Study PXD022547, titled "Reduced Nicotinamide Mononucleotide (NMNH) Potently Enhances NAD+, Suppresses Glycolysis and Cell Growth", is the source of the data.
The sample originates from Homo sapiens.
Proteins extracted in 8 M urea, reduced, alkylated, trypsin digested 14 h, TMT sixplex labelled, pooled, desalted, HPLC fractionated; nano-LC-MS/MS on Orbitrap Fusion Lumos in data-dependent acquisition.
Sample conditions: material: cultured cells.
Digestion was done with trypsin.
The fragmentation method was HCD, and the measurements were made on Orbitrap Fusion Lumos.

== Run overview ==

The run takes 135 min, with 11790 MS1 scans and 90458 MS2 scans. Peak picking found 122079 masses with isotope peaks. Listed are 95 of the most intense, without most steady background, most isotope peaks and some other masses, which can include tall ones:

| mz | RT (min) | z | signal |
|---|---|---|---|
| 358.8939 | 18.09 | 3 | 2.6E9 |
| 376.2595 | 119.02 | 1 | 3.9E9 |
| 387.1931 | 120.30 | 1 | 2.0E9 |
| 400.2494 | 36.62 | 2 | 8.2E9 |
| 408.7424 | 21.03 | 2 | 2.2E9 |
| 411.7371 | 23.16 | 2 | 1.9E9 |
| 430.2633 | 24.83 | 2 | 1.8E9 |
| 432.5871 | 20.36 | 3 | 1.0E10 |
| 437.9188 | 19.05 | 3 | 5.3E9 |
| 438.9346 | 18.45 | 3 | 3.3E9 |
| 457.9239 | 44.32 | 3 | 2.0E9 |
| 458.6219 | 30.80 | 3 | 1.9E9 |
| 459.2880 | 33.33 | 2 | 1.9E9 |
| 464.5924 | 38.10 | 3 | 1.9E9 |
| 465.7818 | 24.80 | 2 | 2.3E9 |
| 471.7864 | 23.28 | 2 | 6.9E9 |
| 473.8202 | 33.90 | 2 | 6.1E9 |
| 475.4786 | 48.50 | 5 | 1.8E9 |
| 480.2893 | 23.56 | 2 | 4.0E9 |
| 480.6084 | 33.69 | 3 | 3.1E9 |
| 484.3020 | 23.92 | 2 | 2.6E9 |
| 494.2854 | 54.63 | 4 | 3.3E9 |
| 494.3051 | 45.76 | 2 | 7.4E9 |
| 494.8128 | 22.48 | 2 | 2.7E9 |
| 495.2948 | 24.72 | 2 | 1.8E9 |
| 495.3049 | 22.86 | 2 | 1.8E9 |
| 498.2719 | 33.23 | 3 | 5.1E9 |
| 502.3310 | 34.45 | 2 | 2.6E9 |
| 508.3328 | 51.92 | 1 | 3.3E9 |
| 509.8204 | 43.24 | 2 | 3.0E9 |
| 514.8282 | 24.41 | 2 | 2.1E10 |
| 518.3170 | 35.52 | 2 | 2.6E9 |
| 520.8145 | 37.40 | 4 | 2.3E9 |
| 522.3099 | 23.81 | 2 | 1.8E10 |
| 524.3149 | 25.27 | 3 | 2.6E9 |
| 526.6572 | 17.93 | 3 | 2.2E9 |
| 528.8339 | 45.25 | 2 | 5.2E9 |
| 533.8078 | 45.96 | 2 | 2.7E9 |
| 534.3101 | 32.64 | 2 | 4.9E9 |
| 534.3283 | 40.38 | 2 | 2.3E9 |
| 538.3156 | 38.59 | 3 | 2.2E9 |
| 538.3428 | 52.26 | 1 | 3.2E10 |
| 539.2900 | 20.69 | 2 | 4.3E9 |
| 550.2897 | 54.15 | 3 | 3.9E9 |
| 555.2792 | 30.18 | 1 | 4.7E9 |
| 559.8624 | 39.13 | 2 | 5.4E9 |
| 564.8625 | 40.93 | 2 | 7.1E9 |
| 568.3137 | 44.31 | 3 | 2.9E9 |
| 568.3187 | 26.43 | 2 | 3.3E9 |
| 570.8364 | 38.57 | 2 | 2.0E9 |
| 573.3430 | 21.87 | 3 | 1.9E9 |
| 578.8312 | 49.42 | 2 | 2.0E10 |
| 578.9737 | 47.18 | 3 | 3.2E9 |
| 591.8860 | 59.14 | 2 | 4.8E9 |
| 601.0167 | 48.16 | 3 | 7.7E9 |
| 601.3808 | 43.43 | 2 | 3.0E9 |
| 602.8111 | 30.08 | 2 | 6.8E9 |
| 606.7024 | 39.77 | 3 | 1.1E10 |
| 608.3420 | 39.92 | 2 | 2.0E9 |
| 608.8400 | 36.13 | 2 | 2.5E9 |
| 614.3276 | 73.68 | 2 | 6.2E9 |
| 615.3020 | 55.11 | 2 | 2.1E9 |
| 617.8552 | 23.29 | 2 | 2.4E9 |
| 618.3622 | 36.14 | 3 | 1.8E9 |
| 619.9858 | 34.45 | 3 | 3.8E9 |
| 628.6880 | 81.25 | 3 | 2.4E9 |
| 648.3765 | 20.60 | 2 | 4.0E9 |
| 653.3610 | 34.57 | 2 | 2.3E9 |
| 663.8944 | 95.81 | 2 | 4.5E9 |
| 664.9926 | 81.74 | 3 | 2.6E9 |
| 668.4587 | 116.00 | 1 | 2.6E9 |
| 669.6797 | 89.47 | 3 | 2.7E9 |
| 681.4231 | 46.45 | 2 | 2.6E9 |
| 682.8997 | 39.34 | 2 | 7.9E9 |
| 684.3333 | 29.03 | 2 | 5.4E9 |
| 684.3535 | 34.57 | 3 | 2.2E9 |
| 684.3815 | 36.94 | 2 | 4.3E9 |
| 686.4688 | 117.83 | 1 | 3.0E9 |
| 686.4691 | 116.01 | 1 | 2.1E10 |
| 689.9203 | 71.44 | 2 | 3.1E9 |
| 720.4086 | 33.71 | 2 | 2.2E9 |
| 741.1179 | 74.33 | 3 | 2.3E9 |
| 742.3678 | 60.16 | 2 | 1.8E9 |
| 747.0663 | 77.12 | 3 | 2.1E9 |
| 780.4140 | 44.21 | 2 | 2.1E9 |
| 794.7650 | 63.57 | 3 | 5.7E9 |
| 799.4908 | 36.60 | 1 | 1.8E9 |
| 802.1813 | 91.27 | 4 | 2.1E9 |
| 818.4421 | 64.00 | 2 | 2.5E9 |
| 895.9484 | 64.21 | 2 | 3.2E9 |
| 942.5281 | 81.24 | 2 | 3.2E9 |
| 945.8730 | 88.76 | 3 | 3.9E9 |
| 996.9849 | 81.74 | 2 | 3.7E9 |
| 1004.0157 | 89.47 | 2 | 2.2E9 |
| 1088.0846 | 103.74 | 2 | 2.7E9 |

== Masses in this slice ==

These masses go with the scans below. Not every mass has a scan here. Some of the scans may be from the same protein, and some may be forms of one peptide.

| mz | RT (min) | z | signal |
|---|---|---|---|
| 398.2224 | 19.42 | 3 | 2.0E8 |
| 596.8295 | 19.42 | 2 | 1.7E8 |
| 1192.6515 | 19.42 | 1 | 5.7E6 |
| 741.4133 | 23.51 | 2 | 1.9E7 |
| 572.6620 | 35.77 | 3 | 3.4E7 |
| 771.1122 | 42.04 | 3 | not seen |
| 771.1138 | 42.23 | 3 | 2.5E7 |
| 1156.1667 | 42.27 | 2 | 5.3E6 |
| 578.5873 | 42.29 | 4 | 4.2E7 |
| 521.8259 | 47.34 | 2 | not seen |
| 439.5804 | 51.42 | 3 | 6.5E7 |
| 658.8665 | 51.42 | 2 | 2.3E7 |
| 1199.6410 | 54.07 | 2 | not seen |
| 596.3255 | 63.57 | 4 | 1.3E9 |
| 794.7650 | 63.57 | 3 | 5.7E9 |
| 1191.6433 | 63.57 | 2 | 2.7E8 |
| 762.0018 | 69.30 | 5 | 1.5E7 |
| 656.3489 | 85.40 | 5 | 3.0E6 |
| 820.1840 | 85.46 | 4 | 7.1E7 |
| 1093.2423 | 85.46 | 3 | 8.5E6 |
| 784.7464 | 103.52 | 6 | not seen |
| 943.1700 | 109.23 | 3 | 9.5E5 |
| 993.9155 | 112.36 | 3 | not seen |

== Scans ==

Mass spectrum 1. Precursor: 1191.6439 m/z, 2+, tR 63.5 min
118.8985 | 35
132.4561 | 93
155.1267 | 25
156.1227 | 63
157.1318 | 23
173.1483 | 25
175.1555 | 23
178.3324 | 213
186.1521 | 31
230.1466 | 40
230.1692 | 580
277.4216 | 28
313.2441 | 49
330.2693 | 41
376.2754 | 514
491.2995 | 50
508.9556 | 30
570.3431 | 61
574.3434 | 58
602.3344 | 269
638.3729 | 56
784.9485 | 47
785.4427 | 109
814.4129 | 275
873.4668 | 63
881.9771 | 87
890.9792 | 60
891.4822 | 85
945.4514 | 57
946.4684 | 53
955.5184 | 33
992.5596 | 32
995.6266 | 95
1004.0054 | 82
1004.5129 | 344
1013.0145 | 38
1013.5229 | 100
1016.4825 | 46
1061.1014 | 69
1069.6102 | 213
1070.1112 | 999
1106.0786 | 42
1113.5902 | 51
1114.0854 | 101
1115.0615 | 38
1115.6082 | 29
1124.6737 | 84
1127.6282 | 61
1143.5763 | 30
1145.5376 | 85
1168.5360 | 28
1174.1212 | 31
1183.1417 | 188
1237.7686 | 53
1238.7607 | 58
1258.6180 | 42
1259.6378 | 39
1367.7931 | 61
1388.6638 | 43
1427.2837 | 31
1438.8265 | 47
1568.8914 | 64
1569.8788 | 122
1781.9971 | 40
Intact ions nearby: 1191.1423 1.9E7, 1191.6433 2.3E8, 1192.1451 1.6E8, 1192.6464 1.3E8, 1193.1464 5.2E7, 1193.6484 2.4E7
Peaks accounted for: 376.28 [y1]; 491.30 [y2]; 638.37 [y3]; 995.63 [y4]; 1124.67 [y5]; 1237.77 [y6]; 1568.89 [y9]; 784.95 [y9 2+]; 890.98 [y11 2+]; 1069.61 [y12 2+]; 602.33 [b3]; 814.41 [b5]; 945.45 [b6]; 1016.48 [b7]; 1145.54 [b8]; 1258.62 [b9]; 1004.01 [b13 2+]; 881.98 [y11-H2O 2+]; 1061.10 [y12-NH3 2+]; 574.34 [a3]; 1183.14 [prec-NH3 2+]; 570.34 [internal DK[+229.1629]P]; 230.17 [cleaved tag]; 891.48 [y11 2+ iso1]
Possible identities: {"[+42.0106]-SDK[+229.1629]PDMAEIEK[+229.1629]FDK[+229.1629]": "99%"}
Source protein: Thymosin beta-4 (TMSB4X, P62328)

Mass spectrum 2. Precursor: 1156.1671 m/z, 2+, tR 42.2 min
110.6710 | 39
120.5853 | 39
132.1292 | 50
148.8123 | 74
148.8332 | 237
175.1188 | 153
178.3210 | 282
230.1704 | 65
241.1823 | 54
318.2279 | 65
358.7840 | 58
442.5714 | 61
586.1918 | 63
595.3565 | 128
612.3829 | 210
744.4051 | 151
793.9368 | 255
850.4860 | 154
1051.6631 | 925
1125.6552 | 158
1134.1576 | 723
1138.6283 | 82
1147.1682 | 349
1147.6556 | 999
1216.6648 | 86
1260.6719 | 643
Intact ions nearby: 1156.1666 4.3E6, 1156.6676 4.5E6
Peaks accounted for: 175.12 [y1]; 612.38 [y5]; 1051.66 [y10]; 1260.67 [b9]; 744.41 [b12 2+]; 793.94 [b13 2+]; 850.49 [b14 2+]; 595.36 [y5-NH3]; 1147.17 [prec-H2O 2+]; 1147.66 [prec-NH3 2+]; 230.17 [cleaved tag]
Possible identities: {"TTRK[+229.1629]EQTADGVAVIPVLQR": "90%"}
Source protein: ADP-sugar pyrophosphatase (NUDT5, Q9UKK9)

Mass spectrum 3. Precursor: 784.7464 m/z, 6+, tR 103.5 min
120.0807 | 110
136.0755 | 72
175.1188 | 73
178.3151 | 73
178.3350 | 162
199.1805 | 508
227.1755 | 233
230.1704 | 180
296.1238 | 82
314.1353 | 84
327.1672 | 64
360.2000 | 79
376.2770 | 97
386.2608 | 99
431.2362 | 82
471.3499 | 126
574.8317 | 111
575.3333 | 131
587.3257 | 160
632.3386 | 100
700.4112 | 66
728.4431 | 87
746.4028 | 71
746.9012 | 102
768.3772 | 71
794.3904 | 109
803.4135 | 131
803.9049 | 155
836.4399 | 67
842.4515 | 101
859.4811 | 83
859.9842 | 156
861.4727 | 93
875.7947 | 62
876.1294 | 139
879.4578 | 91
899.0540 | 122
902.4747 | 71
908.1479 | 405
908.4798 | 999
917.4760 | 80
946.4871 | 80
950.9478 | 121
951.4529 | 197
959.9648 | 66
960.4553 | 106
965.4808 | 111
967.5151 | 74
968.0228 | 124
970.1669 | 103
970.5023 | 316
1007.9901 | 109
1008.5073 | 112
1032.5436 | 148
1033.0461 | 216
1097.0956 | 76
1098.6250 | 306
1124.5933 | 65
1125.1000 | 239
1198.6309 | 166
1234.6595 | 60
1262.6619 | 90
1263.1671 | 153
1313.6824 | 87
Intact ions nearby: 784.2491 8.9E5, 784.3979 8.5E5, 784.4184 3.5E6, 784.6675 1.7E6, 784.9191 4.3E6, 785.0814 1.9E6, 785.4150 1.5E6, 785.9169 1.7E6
Peaks accounted for: nothing assigned
Possible identities: no reliable match

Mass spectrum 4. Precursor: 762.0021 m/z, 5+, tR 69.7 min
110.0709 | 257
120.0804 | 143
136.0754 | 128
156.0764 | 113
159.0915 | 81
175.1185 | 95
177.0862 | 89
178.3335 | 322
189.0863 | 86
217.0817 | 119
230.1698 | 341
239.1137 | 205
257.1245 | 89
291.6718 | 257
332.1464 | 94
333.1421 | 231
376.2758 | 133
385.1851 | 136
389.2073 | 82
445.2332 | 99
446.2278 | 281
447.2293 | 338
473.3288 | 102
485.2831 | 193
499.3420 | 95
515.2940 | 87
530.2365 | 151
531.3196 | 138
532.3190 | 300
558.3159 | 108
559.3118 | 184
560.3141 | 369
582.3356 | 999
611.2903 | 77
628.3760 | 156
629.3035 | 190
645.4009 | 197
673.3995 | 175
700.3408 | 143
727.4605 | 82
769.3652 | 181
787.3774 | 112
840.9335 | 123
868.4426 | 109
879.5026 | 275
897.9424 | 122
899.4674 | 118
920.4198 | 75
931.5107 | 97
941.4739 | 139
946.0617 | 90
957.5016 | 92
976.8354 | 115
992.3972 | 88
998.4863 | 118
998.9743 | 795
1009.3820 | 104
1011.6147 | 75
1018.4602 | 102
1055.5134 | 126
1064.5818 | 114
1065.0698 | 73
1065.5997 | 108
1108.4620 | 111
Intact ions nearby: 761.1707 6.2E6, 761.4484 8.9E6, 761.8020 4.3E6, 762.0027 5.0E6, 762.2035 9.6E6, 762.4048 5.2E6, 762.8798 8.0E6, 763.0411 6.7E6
Peaks accounted for: nothing assigned
Possible identities: no peptide assigned

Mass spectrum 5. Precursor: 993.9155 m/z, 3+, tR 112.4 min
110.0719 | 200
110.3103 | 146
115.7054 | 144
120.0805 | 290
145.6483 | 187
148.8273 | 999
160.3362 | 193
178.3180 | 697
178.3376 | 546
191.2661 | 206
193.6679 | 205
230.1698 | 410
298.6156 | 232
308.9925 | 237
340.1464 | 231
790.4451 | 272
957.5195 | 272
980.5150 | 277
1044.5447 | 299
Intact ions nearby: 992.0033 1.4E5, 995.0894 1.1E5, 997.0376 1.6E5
Peaks accounted for: nothing assigned
Possible identities: unassigned

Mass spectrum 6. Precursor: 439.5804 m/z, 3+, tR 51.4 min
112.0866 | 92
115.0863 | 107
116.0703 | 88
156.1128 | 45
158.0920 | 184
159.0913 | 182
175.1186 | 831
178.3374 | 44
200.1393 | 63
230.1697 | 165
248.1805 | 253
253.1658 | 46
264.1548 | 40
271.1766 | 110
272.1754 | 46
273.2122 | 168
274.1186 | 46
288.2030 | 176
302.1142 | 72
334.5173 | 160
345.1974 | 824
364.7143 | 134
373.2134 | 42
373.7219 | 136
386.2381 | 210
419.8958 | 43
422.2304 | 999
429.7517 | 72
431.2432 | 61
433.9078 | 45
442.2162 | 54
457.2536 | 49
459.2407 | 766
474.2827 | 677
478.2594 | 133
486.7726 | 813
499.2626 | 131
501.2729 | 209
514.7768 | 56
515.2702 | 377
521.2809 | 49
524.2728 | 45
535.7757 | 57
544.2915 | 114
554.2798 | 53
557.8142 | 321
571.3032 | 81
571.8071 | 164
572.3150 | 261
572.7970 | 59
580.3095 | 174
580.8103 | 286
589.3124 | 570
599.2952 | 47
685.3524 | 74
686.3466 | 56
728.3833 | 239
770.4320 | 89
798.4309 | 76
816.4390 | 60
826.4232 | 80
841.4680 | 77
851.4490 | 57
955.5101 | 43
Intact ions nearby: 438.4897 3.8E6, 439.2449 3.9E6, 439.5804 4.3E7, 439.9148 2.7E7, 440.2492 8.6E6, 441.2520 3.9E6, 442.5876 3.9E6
Peaks accounted for: 175.12 [y1]; 288.20 [y2]; 474.28 [y3]; 589.31 [y4]; 373.21 [y5 2+]; 429.75 [y6 2+]; 486.77 [y7 2+]; 345.20 [b1]; 459.24 [b2]; 364.71 [b4 2+]; 422.23 [b5 2+]; 515.27 [b6 2+]; 571.81 [b7 2+]; 158.09 [y1-NH3]; 271.18 [y2-NH3]; 457.25 [y3-NH3]; 571.30 [y4-H2O]; 728.38 [y5-NH3]; 841.47 [y6-NH3]; 955.51 [y7-NH3]; 478.26 [y7-NH3 2+]; 442.22 [b2-NH3]; 826.42 [b5-NH3]; 431.24 [a2]; 433.91 [prec-NH3 3+]; 274.12 [internal DW-CO]; 302.11 [internal DW]; 499.26 [internal NLRD]; 112.09 [immonium R-NH3]; 159.09 [immonium W]; 230.17 [cleaved tag]
Possible identities: {"[+229.1629]-N[+0.9840]NLRDWLR": "99%"}
Source protein: Large ribosomal subunit protein eL22 (RPL22, P35268) (or a close relative)

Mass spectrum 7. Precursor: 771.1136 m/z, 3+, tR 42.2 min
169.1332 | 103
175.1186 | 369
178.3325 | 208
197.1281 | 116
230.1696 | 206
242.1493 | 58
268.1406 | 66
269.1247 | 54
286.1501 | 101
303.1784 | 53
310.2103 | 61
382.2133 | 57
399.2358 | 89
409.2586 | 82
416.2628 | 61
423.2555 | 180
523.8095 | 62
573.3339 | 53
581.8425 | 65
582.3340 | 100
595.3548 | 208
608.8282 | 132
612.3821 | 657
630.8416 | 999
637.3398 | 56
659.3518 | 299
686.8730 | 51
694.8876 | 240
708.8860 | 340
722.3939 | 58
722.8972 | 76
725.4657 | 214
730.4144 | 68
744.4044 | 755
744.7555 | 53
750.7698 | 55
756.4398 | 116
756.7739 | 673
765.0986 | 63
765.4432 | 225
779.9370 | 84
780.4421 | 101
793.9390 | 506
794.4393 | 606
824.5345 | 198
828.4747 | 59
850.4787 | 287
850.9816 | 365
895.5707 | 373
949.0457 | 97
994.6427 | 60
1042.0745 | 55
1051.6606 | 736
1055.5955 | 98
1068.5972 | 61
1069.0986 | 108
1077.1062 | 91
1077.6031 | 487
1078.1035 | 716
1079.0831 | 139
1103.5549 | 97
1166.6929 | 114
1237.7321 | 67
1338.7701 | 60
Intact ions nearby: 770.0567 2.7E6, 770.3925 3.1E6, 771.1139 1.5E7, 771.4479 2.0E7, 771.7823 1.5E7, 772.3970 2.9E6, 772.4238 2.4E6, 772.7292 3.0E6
The same neutral mass as scan 2, at another charge and at about the same time. Recurring here: that scan's b12 2+, b13 2+, b14 2+, y1, y5 and y10.
Peaks accounted for: 175.12 [y1]; 303.18 [y2]; 416.26 [y3]; 612.38 [y5]; 725.47 [y6]; 824.53 [y7]; 895.57 [y8]; 994.64 [y9]; 1051.66 [y10]; 1166.69 [y11]; 1237.73 [y12]; 1338.77 [y13]; 423.26 [b5 2+]; 573.33 [b8 2+]; 630.84 [b9 2+]; 659.35 [b10 2+]; 708.89 [b11 2+]; 744.40 [b12 2+]; 793.94 [b13 2+]; 850.48 [b14 2+]; 286.15 [y2-NH3]; 399.24 [y3-NH3]; 595.35 [y5-NH3]; 828.47 [b5-NH3]; 765.44 [prec-NH3 3+]; 169.13 [internal PV-CO]; 197.13 [internal PV]; 242.15 [internal LQ]; 310.21 [internal VIP]; 230.17 [cleaved tag]; 794.44 [b13 2+ iso1]; 850.98 [b14 2+ iso1]
Possible identities: {"TTRK[+229.1629]EQTADGVAVIPVLQR": "99%"}
Source protein: ADP-sugar pyrophosphatase (NUDT5, Q9UKK9)

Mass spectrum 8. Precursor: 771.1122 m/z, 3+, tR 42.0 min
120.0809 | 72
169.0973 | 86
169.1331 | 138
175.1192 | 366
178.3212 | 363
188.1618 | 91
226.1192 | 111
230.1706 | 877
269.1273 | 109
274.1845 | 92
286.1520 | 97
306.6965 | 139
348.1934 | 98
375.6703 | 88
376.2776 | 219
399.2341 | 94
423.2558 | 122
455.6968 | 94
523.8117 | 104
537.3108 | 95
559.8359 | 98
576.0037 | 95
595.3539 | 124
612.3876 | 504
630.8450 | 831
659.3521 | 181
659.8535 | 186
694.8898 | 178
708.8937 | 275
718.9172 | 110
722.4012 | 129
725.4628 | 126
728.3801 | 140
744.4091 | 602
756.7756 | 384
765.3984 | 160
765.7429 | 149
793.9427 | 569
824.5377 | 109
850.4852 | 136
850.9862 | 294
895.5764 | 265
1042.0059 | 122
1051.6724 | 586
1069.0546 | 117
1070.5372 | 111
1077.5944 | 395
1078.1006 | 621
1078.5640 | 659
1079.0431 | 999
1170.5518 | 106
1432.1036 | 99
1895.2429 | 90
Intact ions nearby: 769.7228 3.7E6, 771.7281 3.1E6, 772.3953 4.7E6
Same precursor as scan 7 and at about the same time. The peaks in common include that scan's b13 2+, b14 2+, y1, y5, y6, y7, y8 and y10.
Peaks accounted for: 175.12 [y1]; 612.39 [y5]; 306.70 [y5 2+]; 725.46 [y6]; 824.54 [y7]; 895.58 [y8]; 1051.67 [y10]; 423.26 [b5 2+]; 630.85 [b9 2+]; 659.35 [b10 2+]; 708.89 [b11 2+]; 744.41 [b12 2+]; 793.94 [b13 2+]; 850.49 [b14 2+]; 286.15 [y2-NH3]; 399.23 [y3-NH3]; 595.35 [y5-NH3]; 230.17 [cleaved tag]; 659.85 [b10 2+ iso1]
Possible identities: {"TTRK[+229.1629]EQTADGVAVIPVLQR": "90%"}
Source protein: ADP-sugar pyrophosphatase (NUDT5, Q9UKK9)

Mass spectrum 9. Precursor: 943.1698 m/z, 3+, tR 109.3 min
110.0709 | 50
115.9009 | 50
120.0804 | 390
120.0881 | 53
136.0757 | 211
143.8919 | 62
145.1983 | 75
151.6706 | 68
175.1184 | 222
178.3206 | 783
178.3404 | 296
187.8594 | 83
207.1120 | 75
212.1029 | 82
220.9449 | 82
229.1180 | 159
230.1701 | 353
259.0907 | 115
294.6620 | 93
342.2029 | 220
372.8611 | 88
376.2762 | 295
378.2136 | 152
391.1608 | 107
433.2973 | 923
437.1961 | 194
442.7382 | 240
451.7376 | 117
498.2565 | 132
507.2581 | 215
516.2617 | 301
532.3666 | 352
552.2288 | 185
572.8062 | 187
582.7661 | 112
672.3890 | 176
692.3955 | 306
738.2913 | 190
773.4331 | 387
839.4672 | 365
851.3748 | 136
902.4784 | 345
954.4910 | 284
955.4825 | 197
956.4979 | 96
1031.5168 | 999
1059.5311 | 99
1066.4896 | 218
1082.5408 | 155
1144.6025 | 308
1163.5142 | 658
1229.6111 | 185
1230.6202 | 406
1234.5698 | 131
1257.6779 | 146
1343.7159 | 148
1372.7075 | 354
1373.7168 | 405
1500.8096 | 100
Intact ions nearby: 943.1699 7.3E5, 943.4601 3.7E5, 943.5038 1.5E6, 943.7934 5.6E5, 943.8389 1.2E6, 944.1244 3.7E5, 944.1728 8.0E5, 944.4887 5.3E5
Peaks accounted for: 376.28 [y1]; 433.30 [y2]; 532.37 [y3]; 692.40 [y4]; 839.47 [y5]; 954.49 [y6]; 1082.54 [y7]; 1229.61 [y8]; 672.39 [b6]; 773.43 [b7]; 902.48 [b8]; 1031.52 [b9]; 1144.60 [b10]; 1257.68 [b11]; 1372.71 [b12]; 229.12 [internal LD]; 259.09 [internal EE]; 342.20 [internal ILD]; 391.16 [internal FQD]; 120.08 [immonium F]; 230.17 [cleaved tag]; 1373.72 [b12 iso1]
Possible identities: {"[+229.1629]-LTGGGGTEEILDIIFQDFC[+57.0215]VGK[+229.1629]": "99%"}
Source protein: 5-taurinomethyluridine-[tRNA] synthase subunit GTPB3, mitochondrial (GTPBP3, Q969Y2)

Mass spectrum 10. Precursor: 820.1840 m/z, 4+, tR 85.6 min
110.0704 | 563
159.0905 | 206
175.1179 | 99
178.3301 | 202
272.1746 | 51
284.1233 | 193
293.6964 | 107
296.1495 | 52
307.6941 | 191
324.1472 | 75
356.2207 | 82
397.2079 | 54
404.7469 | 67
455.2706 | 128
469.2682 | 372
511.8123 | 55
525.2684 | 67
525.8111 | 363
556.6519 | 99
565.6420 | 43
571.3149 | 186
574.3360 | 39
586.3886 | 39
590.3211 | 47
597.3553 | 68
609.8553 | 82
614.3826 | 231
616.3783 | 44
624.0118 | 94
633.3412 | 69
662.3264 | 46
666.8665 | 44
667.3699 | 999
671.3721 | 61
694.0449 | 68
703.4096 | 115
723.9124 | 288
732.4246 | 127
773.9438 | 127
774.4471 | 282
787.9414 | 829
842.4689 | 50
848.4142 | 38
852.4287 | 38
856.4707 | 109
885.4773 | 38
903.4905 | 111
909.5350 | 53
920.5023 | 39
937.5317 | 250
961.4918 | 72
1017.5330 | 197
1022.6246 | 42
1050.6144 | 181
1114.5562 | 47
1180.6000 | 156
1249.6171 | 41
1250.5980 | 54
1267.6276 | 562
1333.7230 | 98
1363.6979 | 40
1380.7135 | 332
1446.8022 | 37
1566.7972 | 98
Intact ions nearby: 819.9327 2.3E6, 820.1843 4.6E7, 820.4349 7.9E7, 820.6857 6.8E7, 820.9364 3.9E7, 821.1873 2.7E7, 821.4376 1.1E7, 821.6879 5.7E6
Peaks accounted for: 175.12 [y1]; 616.38 [y5]; 703.41 [y6]; 774.45 [y7]; 903.49 [y8]; 1017.53 [y9]; 1180.60 [y10]; 1267.63 [y11]; 1380.71 [y12]; 1566.80 [y13]; 852.43 [y14 2+]; 1114.56 [y19 2+]; 614.38 [b3]; 307.69 [b3 2+]; 356.22 [b4 2+]; 404.75 [b5 2+]; 937.53 [b6]; 469.27 [b6 2+]; 1050.61 [b7]; 525.81 [b7 2+]; 574.34 [b8 2+]; 609.86 [b9 2+]; 1333.72 [b10]; 667.37 [b10 2+]; 723.91 [b11 2+]; 787.94 [b12 2+]; 856.47 [b13 2+]; 571.31 [b13 3+]; 633.34 [b14 3+]; 885.48 [y8-H2O]; 1249.62 [y11-H2O]; 1250.60 [y11-NH3]; 597.36 [b3-NH3]; 920.50 [b6-NH3]; 586.39 [a3]; 909.54 [a6]; 1022.62 [a7]; 284.12 [internal PAD]; 296.15 [internal HW-CO]; 324.15 [internal HW]; 397.21 [internal LPAD]; 525.27 [internal PADLQ]; 662.33 [internal PADLQH]; 110.07 [immonium H]; 159.09 [immonium W]
Possible identities: {"[+229.1629]-RVEPPELPADLQHWISYNEASSQLLR": "99%"}
Source protein: Protein THEM6 (THEM6, Q8WUY1)

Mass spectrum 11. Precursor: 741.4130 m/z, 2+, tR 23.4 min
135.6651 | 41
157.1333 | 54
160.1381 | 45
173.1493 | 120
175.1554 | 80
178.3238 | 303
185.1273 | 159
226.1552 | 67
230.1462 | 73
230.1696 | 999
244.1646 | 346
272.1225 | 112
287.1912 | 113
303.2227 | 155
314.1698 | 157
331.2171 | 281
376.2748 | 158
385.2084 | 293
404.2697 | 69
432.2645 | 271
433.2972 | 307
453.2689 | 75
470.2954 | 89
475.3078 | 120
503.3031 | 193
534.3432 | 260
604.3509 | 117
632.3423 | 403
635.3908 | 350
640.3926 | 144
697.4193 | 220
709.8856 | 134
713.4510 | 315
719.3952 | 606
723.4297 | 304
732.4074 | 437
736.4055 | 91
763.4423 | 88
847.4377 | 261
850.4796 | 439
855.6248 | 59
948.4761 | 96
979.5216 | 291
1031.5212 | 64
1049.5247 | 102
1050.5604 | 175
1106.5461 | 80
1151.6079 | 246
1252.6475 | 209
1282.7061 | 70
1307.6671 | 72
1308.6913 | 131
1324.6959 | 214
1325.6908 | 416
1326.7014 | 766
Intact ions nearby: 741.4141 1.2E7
Peaks accounted for: 376.27 [y1]; 433.30 [y2]; 534.34 [y3]; 635.39 [y4]; 763.44 [y5]; 850.48 [y6]; 979.52 [y7]; 1050.56 [y8]; 1151.61 [y9]; 331.22 [b1]; 432.26 [b2]; 503.30 [b3]; 632.34 [b4]; 847.44 [b6]; 948.48 [b7]; 1049.52 [b8]; 1106.55 [b9]; 1031.52 [b8-H2O]; 303.22 [a1]; 404.27 [a2]; 475.31 [a3]; 604.35 [a4]; 732.41 [prec-H2O 2+]; 230.17 [cleaved tag]
Possible identities: {"[+229.1629]-TTAESQTTGK[+229.1629]": "99%"}
Source protein: Deoxynucleotidyltransferase terminal-interacting protein 2 (DNTTIP2, Q5QJE6)

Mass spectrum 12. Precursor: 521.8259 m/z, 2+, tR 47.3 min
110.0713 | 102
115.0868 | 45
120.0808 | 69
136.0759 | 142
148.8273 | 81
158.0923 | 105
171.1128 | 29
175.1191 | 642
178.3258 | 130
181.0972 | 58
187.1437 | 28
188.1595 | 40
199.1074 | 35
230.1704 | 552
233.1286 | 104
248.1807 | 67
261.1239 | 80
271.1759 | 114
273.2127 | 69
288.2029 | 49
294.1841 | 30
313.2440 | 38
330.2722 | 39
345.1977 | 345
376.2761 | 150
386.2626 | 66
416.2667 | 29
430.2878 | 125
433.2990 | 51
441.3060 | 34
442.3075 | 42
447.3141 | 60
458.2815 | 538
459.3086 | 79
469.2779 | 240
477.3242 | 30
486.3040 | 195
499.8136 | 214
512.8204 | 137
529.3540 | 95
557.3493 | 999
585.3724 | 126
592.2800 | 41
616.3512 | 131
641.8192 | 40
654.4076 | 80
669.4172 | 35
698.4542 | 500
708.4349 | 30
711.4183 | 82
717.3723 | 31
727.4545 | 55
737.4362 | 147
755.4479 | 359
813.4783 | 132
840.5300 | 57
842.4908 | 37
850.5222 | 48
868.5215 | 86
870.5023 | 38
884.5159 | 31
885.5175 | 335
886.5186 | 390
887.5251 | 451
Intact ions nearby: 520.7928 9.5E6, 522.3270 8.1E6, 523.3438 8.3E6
Peaks accounted for: 175.12 [y1]; 288.20 [y2]; 486.30 [y4]; 585.37 [y5]; 698.45 [y6]; 345.20 [b1]; 458.28 [b2]; 557.35 [b3]; 654.41 [b4]; 755.45 [b5]; 158.09 [y1-NH3]; 271.18 [y2-NH3]; 469.28 [y4-NH3]; 737.44 [b5-H2O]; 850.52 [b6-H2O]; 430.29 [a2]; 529.35 [a3]; 727.45 [a5]; 512.82 [prec-H2O 2+]; 171.11 [internal PT-CO]; 181.10 [internal PT-H2O]; 199.11 [internal PT]; 230.17 [cleaved tag]
Possible identities: {"[+229.1629]-DIVPTLR": "99%"}
Source protein: 2-hydroxyacyl-CoA lyase 2 (ILVBL, A1L0T0)

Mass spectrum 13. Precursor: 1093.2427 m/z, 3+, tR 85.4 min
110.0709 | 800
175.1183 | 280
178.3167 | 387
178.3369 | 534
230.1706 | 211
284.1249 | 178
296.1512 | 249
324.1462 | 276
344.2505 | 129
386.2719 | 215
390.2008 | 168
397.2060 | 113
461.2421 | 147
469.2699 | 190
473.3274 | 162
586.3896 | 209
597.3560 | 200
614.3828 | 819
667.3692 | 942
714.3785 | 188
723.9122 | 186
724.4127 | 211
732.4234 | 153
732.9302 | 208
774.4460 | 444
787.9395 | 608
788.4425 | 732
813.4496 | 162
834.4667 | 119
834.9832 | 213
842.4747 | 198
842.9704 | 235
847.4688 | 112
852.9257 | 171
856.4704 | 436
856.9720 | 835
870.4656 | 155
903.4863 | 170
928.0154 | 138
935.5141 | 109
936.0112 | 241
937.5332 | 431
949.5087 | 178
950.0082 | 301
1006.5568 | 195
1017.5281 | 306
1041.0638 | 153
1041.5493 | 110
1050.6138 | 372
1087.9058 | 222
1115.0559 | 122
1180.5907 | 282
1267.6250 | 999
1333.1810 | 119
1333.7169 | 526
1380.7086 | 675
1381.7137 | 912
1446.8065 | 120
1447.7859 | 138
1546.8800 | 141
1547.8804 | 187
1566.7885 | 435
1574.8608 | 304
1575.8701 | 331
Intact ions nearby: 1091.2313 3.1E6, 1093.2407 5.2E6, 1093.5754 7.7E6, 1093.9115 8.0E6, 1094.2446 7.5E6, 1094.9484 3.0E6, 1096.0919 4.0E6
The same neutral mass as scan 10, in a different charge state and at about the same time. The peaks in common include scan 10's y1, y7, y8, y9, y10, y11, y12 and y13.
Peaks accounted for: 175.12 [y1]; 774.45 [y7]; 903.49 [y8]; 1017.53 [y9]; 1180.59 [y10]; 1267.63 [y11]; 1380.71 [y12]; 1566.79 [y13]; 386.27 [b1]; 614.38 [b3]; 937.53 [b6]; 469.27 [b6 2+]; 1050.61 [b7]; 1333.72 [b10]; 667.37 [b10 2+]; 1446.81 [b11]; 723.91 [b11 2+]; 1574.86 [b12]; 787.94 [b12 2+]; 856.47 [b13 2+]; 949.51 [b14 2+]; 597.36 [b3-NH3]; 847.47 [b13-H2O 2+]; 1041.06 [b16-NH3 2+]; 586.39 [a3]; 1546.88 [a12]; 284.12 [internal PAD]; 296.15 [internal HW-CO]; 324.15 [internal HW]; 397.21 [internal LPAD]; 110.07 [immonium H]; 230.17 [cleaved tag]; 724.41 [b11 2+ iso1]; 788.44 [b12 2+ iso1]; 856.97 [b13 2+ iso1]; 950.01 [b14 2+ iso1]; 1381.71 [y12 iso1]; 1547.88 [a12 iso1]; 1575.87 [b12 iso1]
Possible identities: {"[+229.1629]-RVEPPELPADLQHWISYNEASSQLLR": "99%"}
Source protein: Protein THEM6 (THEM6, Q8WUY1)

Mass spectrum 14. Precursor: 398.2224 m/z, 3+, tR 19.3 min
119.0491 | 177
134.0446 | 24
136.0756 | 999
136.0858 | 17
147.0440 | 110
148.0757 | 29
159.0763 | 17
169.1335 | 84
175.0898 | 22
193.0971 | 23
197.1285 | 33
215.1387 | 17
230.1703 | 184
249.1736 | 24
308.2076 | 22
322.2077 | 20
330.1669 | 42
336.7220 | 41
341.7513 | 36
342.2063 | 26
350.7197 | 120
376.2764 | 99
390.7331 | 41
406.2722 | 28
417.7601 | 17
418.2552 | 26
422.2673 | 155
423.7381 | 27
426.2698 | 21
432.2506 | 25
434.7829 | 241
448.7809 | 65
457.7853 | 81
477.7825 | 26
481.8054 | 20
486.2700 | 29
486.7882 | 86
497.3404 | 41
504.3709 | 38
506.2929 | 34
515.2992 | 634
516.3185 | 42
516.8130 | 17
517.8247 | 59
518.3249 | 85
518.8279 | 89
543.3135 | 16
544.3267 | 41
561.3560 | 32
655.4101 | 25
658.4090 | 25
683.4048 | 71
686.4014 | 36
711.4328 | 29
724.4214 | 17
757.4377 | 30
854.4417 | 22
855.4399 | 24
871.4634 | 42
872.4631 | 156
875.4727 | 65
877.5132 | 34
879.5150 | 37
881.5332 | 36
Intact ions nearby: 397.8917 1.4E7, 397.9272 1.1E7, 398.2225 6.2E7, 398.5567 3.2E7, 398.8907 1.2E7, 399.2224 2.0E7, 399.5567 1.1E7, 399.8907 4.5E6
Peaks accounted for: 134.04 [y1]; 330.17 [y3]; 486.27 [y4]; 422.27 [y5 2+]; 486.79 [y6 2+]; 515.30 [y7 2+]; 432.25 [b5 2+]; 477.78 [y6-H2O 2+]; 506.29 [y7-H2O 2+]; 423.74 [b5-NH3 2+]; 193.10 [a2]; 169.13 [internal PV-CO]; 197.13 [internal PV]; 544.33 [internal GEK[+229.1629]]; 136.08 [immonium Y]; 230.17 [cleaved tag]
Possible identities: {"YGEK[+229.1629]RPVD": "99%"}
Source protein: Ubiquitin-conjugating enzyme E2 L3 (UBE2L3, P68036) (or a close relative)

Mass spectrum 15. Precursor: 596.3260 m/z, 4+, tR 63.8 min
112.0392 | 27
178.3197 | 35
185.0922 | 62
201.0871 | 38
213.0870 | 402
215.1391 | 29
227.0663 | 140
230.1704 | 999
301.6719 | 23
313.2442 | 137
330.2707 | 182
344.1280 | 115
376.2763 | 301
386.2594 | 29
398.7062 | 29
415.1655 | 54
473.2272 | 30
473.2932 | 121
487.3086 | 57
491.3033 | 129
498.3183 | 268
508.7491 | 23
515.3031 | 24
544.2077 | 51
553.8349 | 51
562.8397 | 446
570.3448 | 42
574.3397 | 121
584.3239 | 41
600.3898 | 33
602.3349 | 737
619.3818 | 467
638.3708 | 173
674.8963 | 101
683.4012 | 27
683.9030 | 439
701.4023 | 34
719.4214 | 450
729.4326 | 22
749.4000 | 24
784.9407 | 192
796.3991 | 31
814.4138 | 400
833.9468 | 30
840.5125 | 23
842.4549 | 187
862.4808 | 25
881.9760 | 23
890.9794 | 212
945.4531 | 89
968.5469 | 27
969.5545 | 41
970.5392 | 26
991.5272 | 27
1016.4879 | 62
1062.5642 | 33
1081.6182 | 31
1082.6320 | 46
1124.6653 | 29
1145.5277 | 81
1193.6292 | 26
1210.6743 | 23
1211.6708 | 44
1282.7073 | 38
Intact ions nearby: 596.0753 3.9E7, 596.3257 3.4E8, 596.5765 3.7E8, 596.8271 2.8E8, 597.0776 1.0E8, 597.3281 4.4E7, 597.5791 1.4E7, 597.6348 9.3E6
The same neutral mass as scan 1, at another charge and at about the same time. Recurring here: scan 1's b7, b8, y1, y2, y3, y5, y9 2+ and y11 2+.
Peaks accounted for: 376.28 [y1]; 491.30 [y2]; 638.37 [y3]; 498.32 [y4 2+]; 1124.67 [y5]; 562.84 [y5 2+]; 619.38 [y6 2+]; 683.90 [y7 2+]; 719.42 [y8 2+]; 784.94 [y9 2+]; 842.45 [y10 2+]; 890.98 [y11 2+]; 602.33 [b3]; 301.67 [b3 2+]; 814.41 [b5]; 945.45 [b6]; 473.23 [b6 2+]; 1016.49 [b7]; 508.75 [b7 2+]; 1145.53 [b8]; 473.29 [y2-H2O]; 553.83 [y5-H2O 2+]; 674.90 [y7-H2O 2+]; 833.95 [y10-NH3 2+]; 881.98 [y11-H2O 2+]; 227.07 [b2-H2O]; 584.32 [b3-H2O]; 796.40 [b5-H2O]; 398.71 [b5-H2O 2+]; 574.34 [a3]; 185.09 [internal PD-CO]; 201.09 [internal AE]; 213.09 [internal PD]; 344.13 [internal PDM]; 415.17 [internal PDMA]; 487.31 [internal EK[+229.1629]]; 544.21 [internal PDMAE]; 570.34 [internal DK[+229.1629]P]; 600.39 [internal IEK[+229.1629]]; 729.43 [internal EIEK[+229.1629]]; 749.40 [internal EK[+229.1629]FD]; 230.17 [cleaved tag]
Possible identities: {"[+42.0106]-SDK[+229.1629]PDMAEIEK[+229.1629]FDK[+229.1629]": "99%"}
Source protein: Thymosin beta-4 (TMSB4X, P62328)

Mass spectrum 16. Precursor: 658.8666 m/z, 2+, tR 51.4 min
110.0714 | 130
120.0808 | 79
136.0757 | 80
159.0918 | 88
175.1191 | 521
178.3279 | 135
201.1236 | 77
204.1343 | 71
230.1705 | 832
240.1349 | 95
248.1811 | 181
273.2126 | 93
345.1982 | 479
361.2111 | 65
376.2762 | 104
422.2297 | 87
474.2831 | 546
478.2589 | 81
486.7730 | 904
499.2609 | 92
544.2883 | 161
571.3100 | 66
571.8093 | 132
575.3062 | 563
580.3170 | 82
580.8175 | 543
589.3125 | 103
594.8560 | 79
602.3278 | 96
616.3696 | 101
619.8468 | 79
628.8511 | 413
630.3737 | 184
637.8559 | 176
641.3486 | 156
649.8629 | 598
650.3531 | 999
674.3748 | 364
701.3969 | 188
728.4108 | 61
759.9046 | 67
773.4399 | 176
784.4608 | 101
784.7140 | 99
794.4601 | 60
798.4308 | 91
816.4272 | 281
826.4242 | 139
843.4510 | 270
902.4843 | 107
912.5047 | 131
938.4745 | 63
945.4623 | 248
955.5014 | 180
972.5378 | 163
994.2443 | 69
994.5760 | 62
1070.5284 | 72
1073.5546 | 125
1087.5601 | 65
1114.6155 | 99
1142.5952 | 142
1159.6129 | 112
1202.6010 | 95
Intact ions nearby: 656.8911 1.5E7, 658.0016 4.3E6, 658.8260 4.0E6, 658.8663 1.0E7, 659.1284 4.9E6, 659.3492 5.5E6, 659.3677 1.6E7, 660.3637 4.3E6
Same neutral mass as scan 6, at another charge and at about the same time. Shared peaks include that scan's b1, b5 2+, b7 2+, y1, y3, y4 and y7 2+.
Peaks accounted for: 175.12 [y1]; 474.28 [y3]; 589.31 [y4]; 972.54 [y7]; 486.77 [y7 2+]; 345.20 [b1]; 843.45 [b5]; 422.23 [b5 2+]; 571.81 [b7 2+]; 955.50 [y7-NH3]; 478.26 [y7-NH3 2+]; 826.42 [b5-NH3]; 649.86 [prec-H2O 2+]; 650.35 [prec-NH3 2+]; 499.26 [internal NLRD]; 159.09 [immonium W]; 230.17 [cleaved tag]
Possible identities: {"[+229.1629]-N[+0.9840]NLRDWLR": "90%"}
Source protein: Large ribosomal subunit protein eL22 (RPL22, P35268) (or a close relative)

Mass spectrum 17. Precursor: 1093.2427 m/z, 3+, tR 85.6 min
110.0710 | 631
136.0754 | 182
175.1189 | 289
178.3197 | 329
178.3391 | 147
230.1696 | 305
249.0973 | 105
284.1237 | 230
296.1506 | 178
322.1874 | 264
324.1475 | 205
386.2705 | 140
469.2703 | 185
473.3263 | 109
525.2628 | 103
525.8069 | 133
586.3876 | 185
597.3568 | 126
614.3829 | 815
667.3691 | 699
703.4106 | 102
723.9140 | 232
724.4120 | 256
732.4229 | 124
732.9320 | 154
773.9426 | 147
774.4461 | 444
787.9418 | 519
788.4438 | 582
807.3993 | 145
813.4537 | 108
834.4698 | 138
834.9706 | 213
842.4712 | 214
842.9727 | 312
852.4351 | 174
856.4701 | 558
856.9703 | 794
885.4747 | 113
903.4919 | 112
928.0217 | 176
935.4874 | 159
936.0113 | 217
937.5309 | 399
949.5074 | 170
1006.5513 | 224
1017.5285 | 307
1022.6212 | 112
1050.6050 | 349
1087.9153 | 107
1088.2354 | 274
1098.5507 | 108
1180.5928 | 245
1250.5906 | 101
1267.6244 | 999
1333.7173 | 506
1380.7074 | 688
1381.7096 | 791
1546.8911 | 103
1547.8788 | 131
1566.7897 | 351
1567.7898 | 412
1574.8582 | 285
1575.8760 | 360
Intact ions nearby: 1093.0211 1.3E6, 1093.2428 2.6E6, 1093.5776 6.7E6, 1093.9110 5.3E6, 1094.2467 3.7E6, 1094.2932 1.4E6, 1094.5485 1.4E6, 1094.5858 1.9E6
The same precursor as scan 13 and at about the same time. Shared peaks include scan 13's y1, y7, y8, y9, y10, y11, y12 and y13.
Peaks accounted for: 175.12 [y1]; 703.41 [y6]; 774.45 [y7]; 903.49 [y8]; 1017.53 [y9]; 1180.59 [y10]; 1267.62 [y11]; 1380.71 [y12]; 1566.79 [y13]; 852.44 [y14 2+]; 386.27 [b1]; 614.38 [b3]; 937.53 [b6]; 469.27 [b6 2+]; 1050.61 [b7]; 525.81 [b7 2+]; 1333.72 [b10]; 667.37 [b10 2+]; 723.91 [b11 2+]; 1574.86 [b12]; 787.94 [b12 2+]; 856.47 [b13 2+]; 949.51 [b14 2+]; 885.47 [y8-H2O]; 1250.59 [y11-NH3]; 597.36 [b3-NH3]; 586.39 [a3]; 1022.62 [a7]; 284.12 [internal PAD]; 296.15 [internal HW-CO]; 324.15 [internal HW]; 525.26 [internal PADLQ]; 110.07 [immonium H]; 136.08 [immonium Y]; 230.17 [cleaved tag]; 724.41 [b11 2+ iso1]; 788.44 [b12 2+ iso1]; 856.97 [b13 2+ iso1]; 1381.71 [y12 iso1]; 1567.79 [y13 iso1]
Possible identities: {"[+229.1629]-RVEPPELPADLQHWISYNEASSQLLR": "99%"}
Source protein: Protein THEM6 (THEM6, Q8WUY1)

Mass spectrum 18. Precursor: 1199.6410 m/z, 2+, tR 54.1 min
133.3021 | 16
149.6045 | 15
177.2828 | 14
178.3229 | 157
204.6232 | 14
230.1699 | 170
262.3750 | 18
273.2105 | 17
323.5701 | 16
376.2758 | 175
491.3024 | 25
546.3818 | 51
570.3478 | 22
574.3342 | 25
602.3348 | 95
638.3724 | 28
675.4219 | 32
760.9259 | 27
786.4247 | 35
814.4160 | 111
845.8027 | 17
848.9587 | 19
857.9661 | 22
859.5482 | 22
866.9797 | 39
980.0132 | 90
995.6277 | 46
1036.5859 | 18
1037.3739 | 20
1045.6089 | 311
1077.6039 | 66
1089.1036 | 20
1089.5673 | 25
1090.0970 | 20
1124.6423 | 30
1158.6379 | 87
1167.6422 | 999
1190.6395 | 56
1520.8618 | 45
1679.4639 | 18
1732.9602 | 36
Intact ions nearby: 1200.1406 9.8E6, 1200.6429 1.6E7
Relative to scan 15, the neutral mass is about 15.99 Da heavier. Shared peaks include scan 15's b3, b5, y1, y2 and y3.
Peaks accounted for: 376.28 [y1]; 491.30 [y2]; 638.37 [y3]; 995.63 [y4]; 1077.60 [y12 2+]; 602.33 [b3]; 814.42 [b5]; 1732.96 [y11-CH4SO]; 1045.61 [y12-CH4SO 2+]; 574.33 [a3]; 786.42 [a5]; 1167.64 [prec-CH4SO 2+]; 1190.64 [prec-H2O 2+]; 570.35 [internal DK[+229.1629]P]; 230.17 [cleaved tag]
Possible identities: {"[+42.0106]-SDK[+229.1629]PDM[+15.9949]AEIEK[+229.1629]FDK[+229.1629]": "99%"}
Source protein: Thymosin beta-4 (TMSB4X, P62328)

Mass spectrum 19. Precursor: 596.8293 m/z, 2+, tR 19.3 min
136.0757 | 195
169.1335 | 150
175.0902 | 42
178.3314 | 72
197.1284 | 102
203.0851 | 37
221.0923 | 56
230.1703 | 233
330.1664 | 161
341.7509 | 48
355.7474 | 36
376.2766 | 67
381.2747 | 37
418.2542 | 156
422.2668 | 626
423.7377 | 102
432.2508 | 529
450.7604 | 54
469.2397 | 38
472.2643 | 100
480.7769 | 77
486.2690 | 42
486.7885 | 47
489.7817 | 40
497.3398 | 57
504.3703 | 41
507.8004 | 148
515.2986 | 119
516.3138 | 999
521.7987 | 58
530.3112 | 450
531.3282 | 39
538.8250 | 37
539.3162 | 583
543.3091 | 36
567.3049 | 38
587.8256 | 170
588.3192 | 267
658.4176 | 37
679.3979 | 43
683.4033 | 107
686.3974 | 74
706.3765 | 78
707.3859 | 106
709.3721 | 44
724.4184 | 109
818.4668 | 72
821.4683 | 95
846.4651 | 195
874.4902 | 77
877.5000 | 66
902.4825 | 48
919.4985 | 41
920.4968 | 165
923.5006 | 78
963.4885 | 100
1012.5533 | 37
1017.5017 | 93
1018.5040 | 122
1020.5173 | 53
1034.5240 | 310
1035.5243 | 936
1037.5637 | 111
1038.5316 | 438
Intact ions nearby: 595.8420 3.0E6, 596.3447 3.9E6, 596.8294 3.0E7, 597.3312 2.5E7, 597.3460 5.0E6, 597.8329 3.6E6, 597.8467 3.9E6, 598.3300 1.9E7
Same neutral mass as scan 14, in a different charge state and at about the same time. Shared peaks include that scan's b5 2+, y3, y4, y5 2+, y6 2+ and y7 2+.
Peaks accounted for: 330.17 [y3]; 486.27 [y4]; 422.27 [y5 2+]; 486.79 [y6 2+]; 515.30 [y7 2+]; 221.09 [b2]; 432.25 [b5 2+]; 480.78 [b6 2+]; 530.31 [b7 2+]; 469.24 [y4-NH3]; 846.47 [b5-NH3]; 423.74 [b5-NH3 2+]; 472.26 [b6-NH3 2+]; 521.80 [b7-NH3 2+]; 587.83 [prec-H2O 2+]; 588.32 [prec-NH3 2+]; 136.08 [immonium Y]; 230.17 [cleaved tag]
Possible identities: {"YGEK[+229.1629]RPVD": "99%"}
Source protein: Ubiquitin-conjugating enzyme E2 L3 (UBE2L3, P68036) (or a close relative)

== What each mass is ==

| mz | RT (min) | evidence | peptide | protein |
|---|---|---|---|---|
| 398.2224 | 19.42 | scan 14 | YGEK[+229.1629]RPVD | UBE2L3 (or a close relative) |
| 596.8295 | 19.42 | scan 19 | YGEK[+229.1629]RPVD | UBE2L3 (or a close relative) |
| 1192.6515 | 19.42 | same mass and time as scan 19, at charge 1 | YGEK[+229.1629]RPVD | UBE2L3 (or a close relative) |
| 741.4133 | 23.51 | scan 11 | [+229.1629]-TTAESQTTGK[+229.1629] | DNTTIP2 |
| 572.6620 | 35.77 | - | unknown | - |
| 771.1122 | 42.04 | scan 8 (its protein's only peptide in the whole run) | TTRK[+229.1629]EQTADGVAVIPVLQR | NUDT5 (rests on one peptide) |
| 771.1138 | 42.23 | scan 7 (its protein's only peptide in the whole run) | TTRK[+229.1629]EQTADGVAVIPVLQR | NUDT5 (rests on one peptide) |
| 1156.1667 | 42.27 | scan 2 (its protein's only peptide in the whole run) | TTRK[+229.1629]EQTADGVAVIPVLQR | NUDT5 (rests on one peptide) |
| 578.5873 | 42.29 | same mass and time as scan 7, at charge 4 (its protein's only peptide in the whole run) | TTRK[+229.1629]EQTADGVAVIPVLQR | NUDT5 (rests on one peptide) |
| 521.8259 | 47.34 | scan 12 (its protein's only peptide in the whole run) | [+229.1629]-DIVPTLR | ILVBL (rests on one peptide) |
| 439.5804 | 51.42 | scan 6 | [+229.1629]-N[+0.9840]NLRDWLR | RPL22 (or a close relative) |
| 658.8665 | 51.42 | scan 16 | [+229.1629]-N[+0.9840]NLRDWLR | RPL22 (or a close relative) |
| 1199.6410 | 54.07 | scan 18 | [+42.0106]-SDK[+229.1629]PDM[+15.9949]AEIEK[+229.1629]FDK[+229.1629] | TMSB4X |
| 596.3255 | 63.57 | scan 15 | [+42.0106]-SDK[+229.1629]PDMAEIEK[+229.1629]FDK[+229.1629] | TMSB4X |
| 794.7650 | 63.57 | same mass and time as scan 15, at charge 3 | [+42.0106]-SDK[+229.1629]PDMAEIEK[+229.1629]FDK[+229.1629] | TMSB4X |
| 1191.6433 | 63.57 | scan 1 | [+42.0106]-SDK[+229.1629]PDMAEIEK[+229.1629]FDK[+229.1629] | TMSB4X |
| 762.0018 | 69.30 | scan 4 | unknown | - |
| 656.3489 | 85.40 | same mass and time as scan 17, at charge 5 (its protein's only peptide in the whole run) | [+229.1629]-RVEPPELPADLQHWISYNEASSQLLR | THEM6 (rests on one peptide) |
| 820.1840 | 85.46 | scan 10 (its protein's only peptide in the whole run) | [+229.1629]-RVEPPELPADLQHWISYNEASSQLLR | THEM6 (rests on one peptide) |
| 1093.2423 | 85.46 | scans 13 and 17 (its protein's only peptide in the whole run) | [+229.1629]-RVEPPELPADLQHWISYNEASSQLLR | THEM6 (rests on one peptide) |
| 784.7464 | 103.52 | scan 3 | unknown | - |
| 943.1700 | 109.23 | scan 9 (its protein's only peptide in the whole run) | [+229.1629]-LTGGGGTEEILDIIFQDFC[+57.0215]VGK[+229.1629] | GTPBP3 (rests on one peptide) |
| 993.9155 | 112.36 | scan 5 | unknown | - |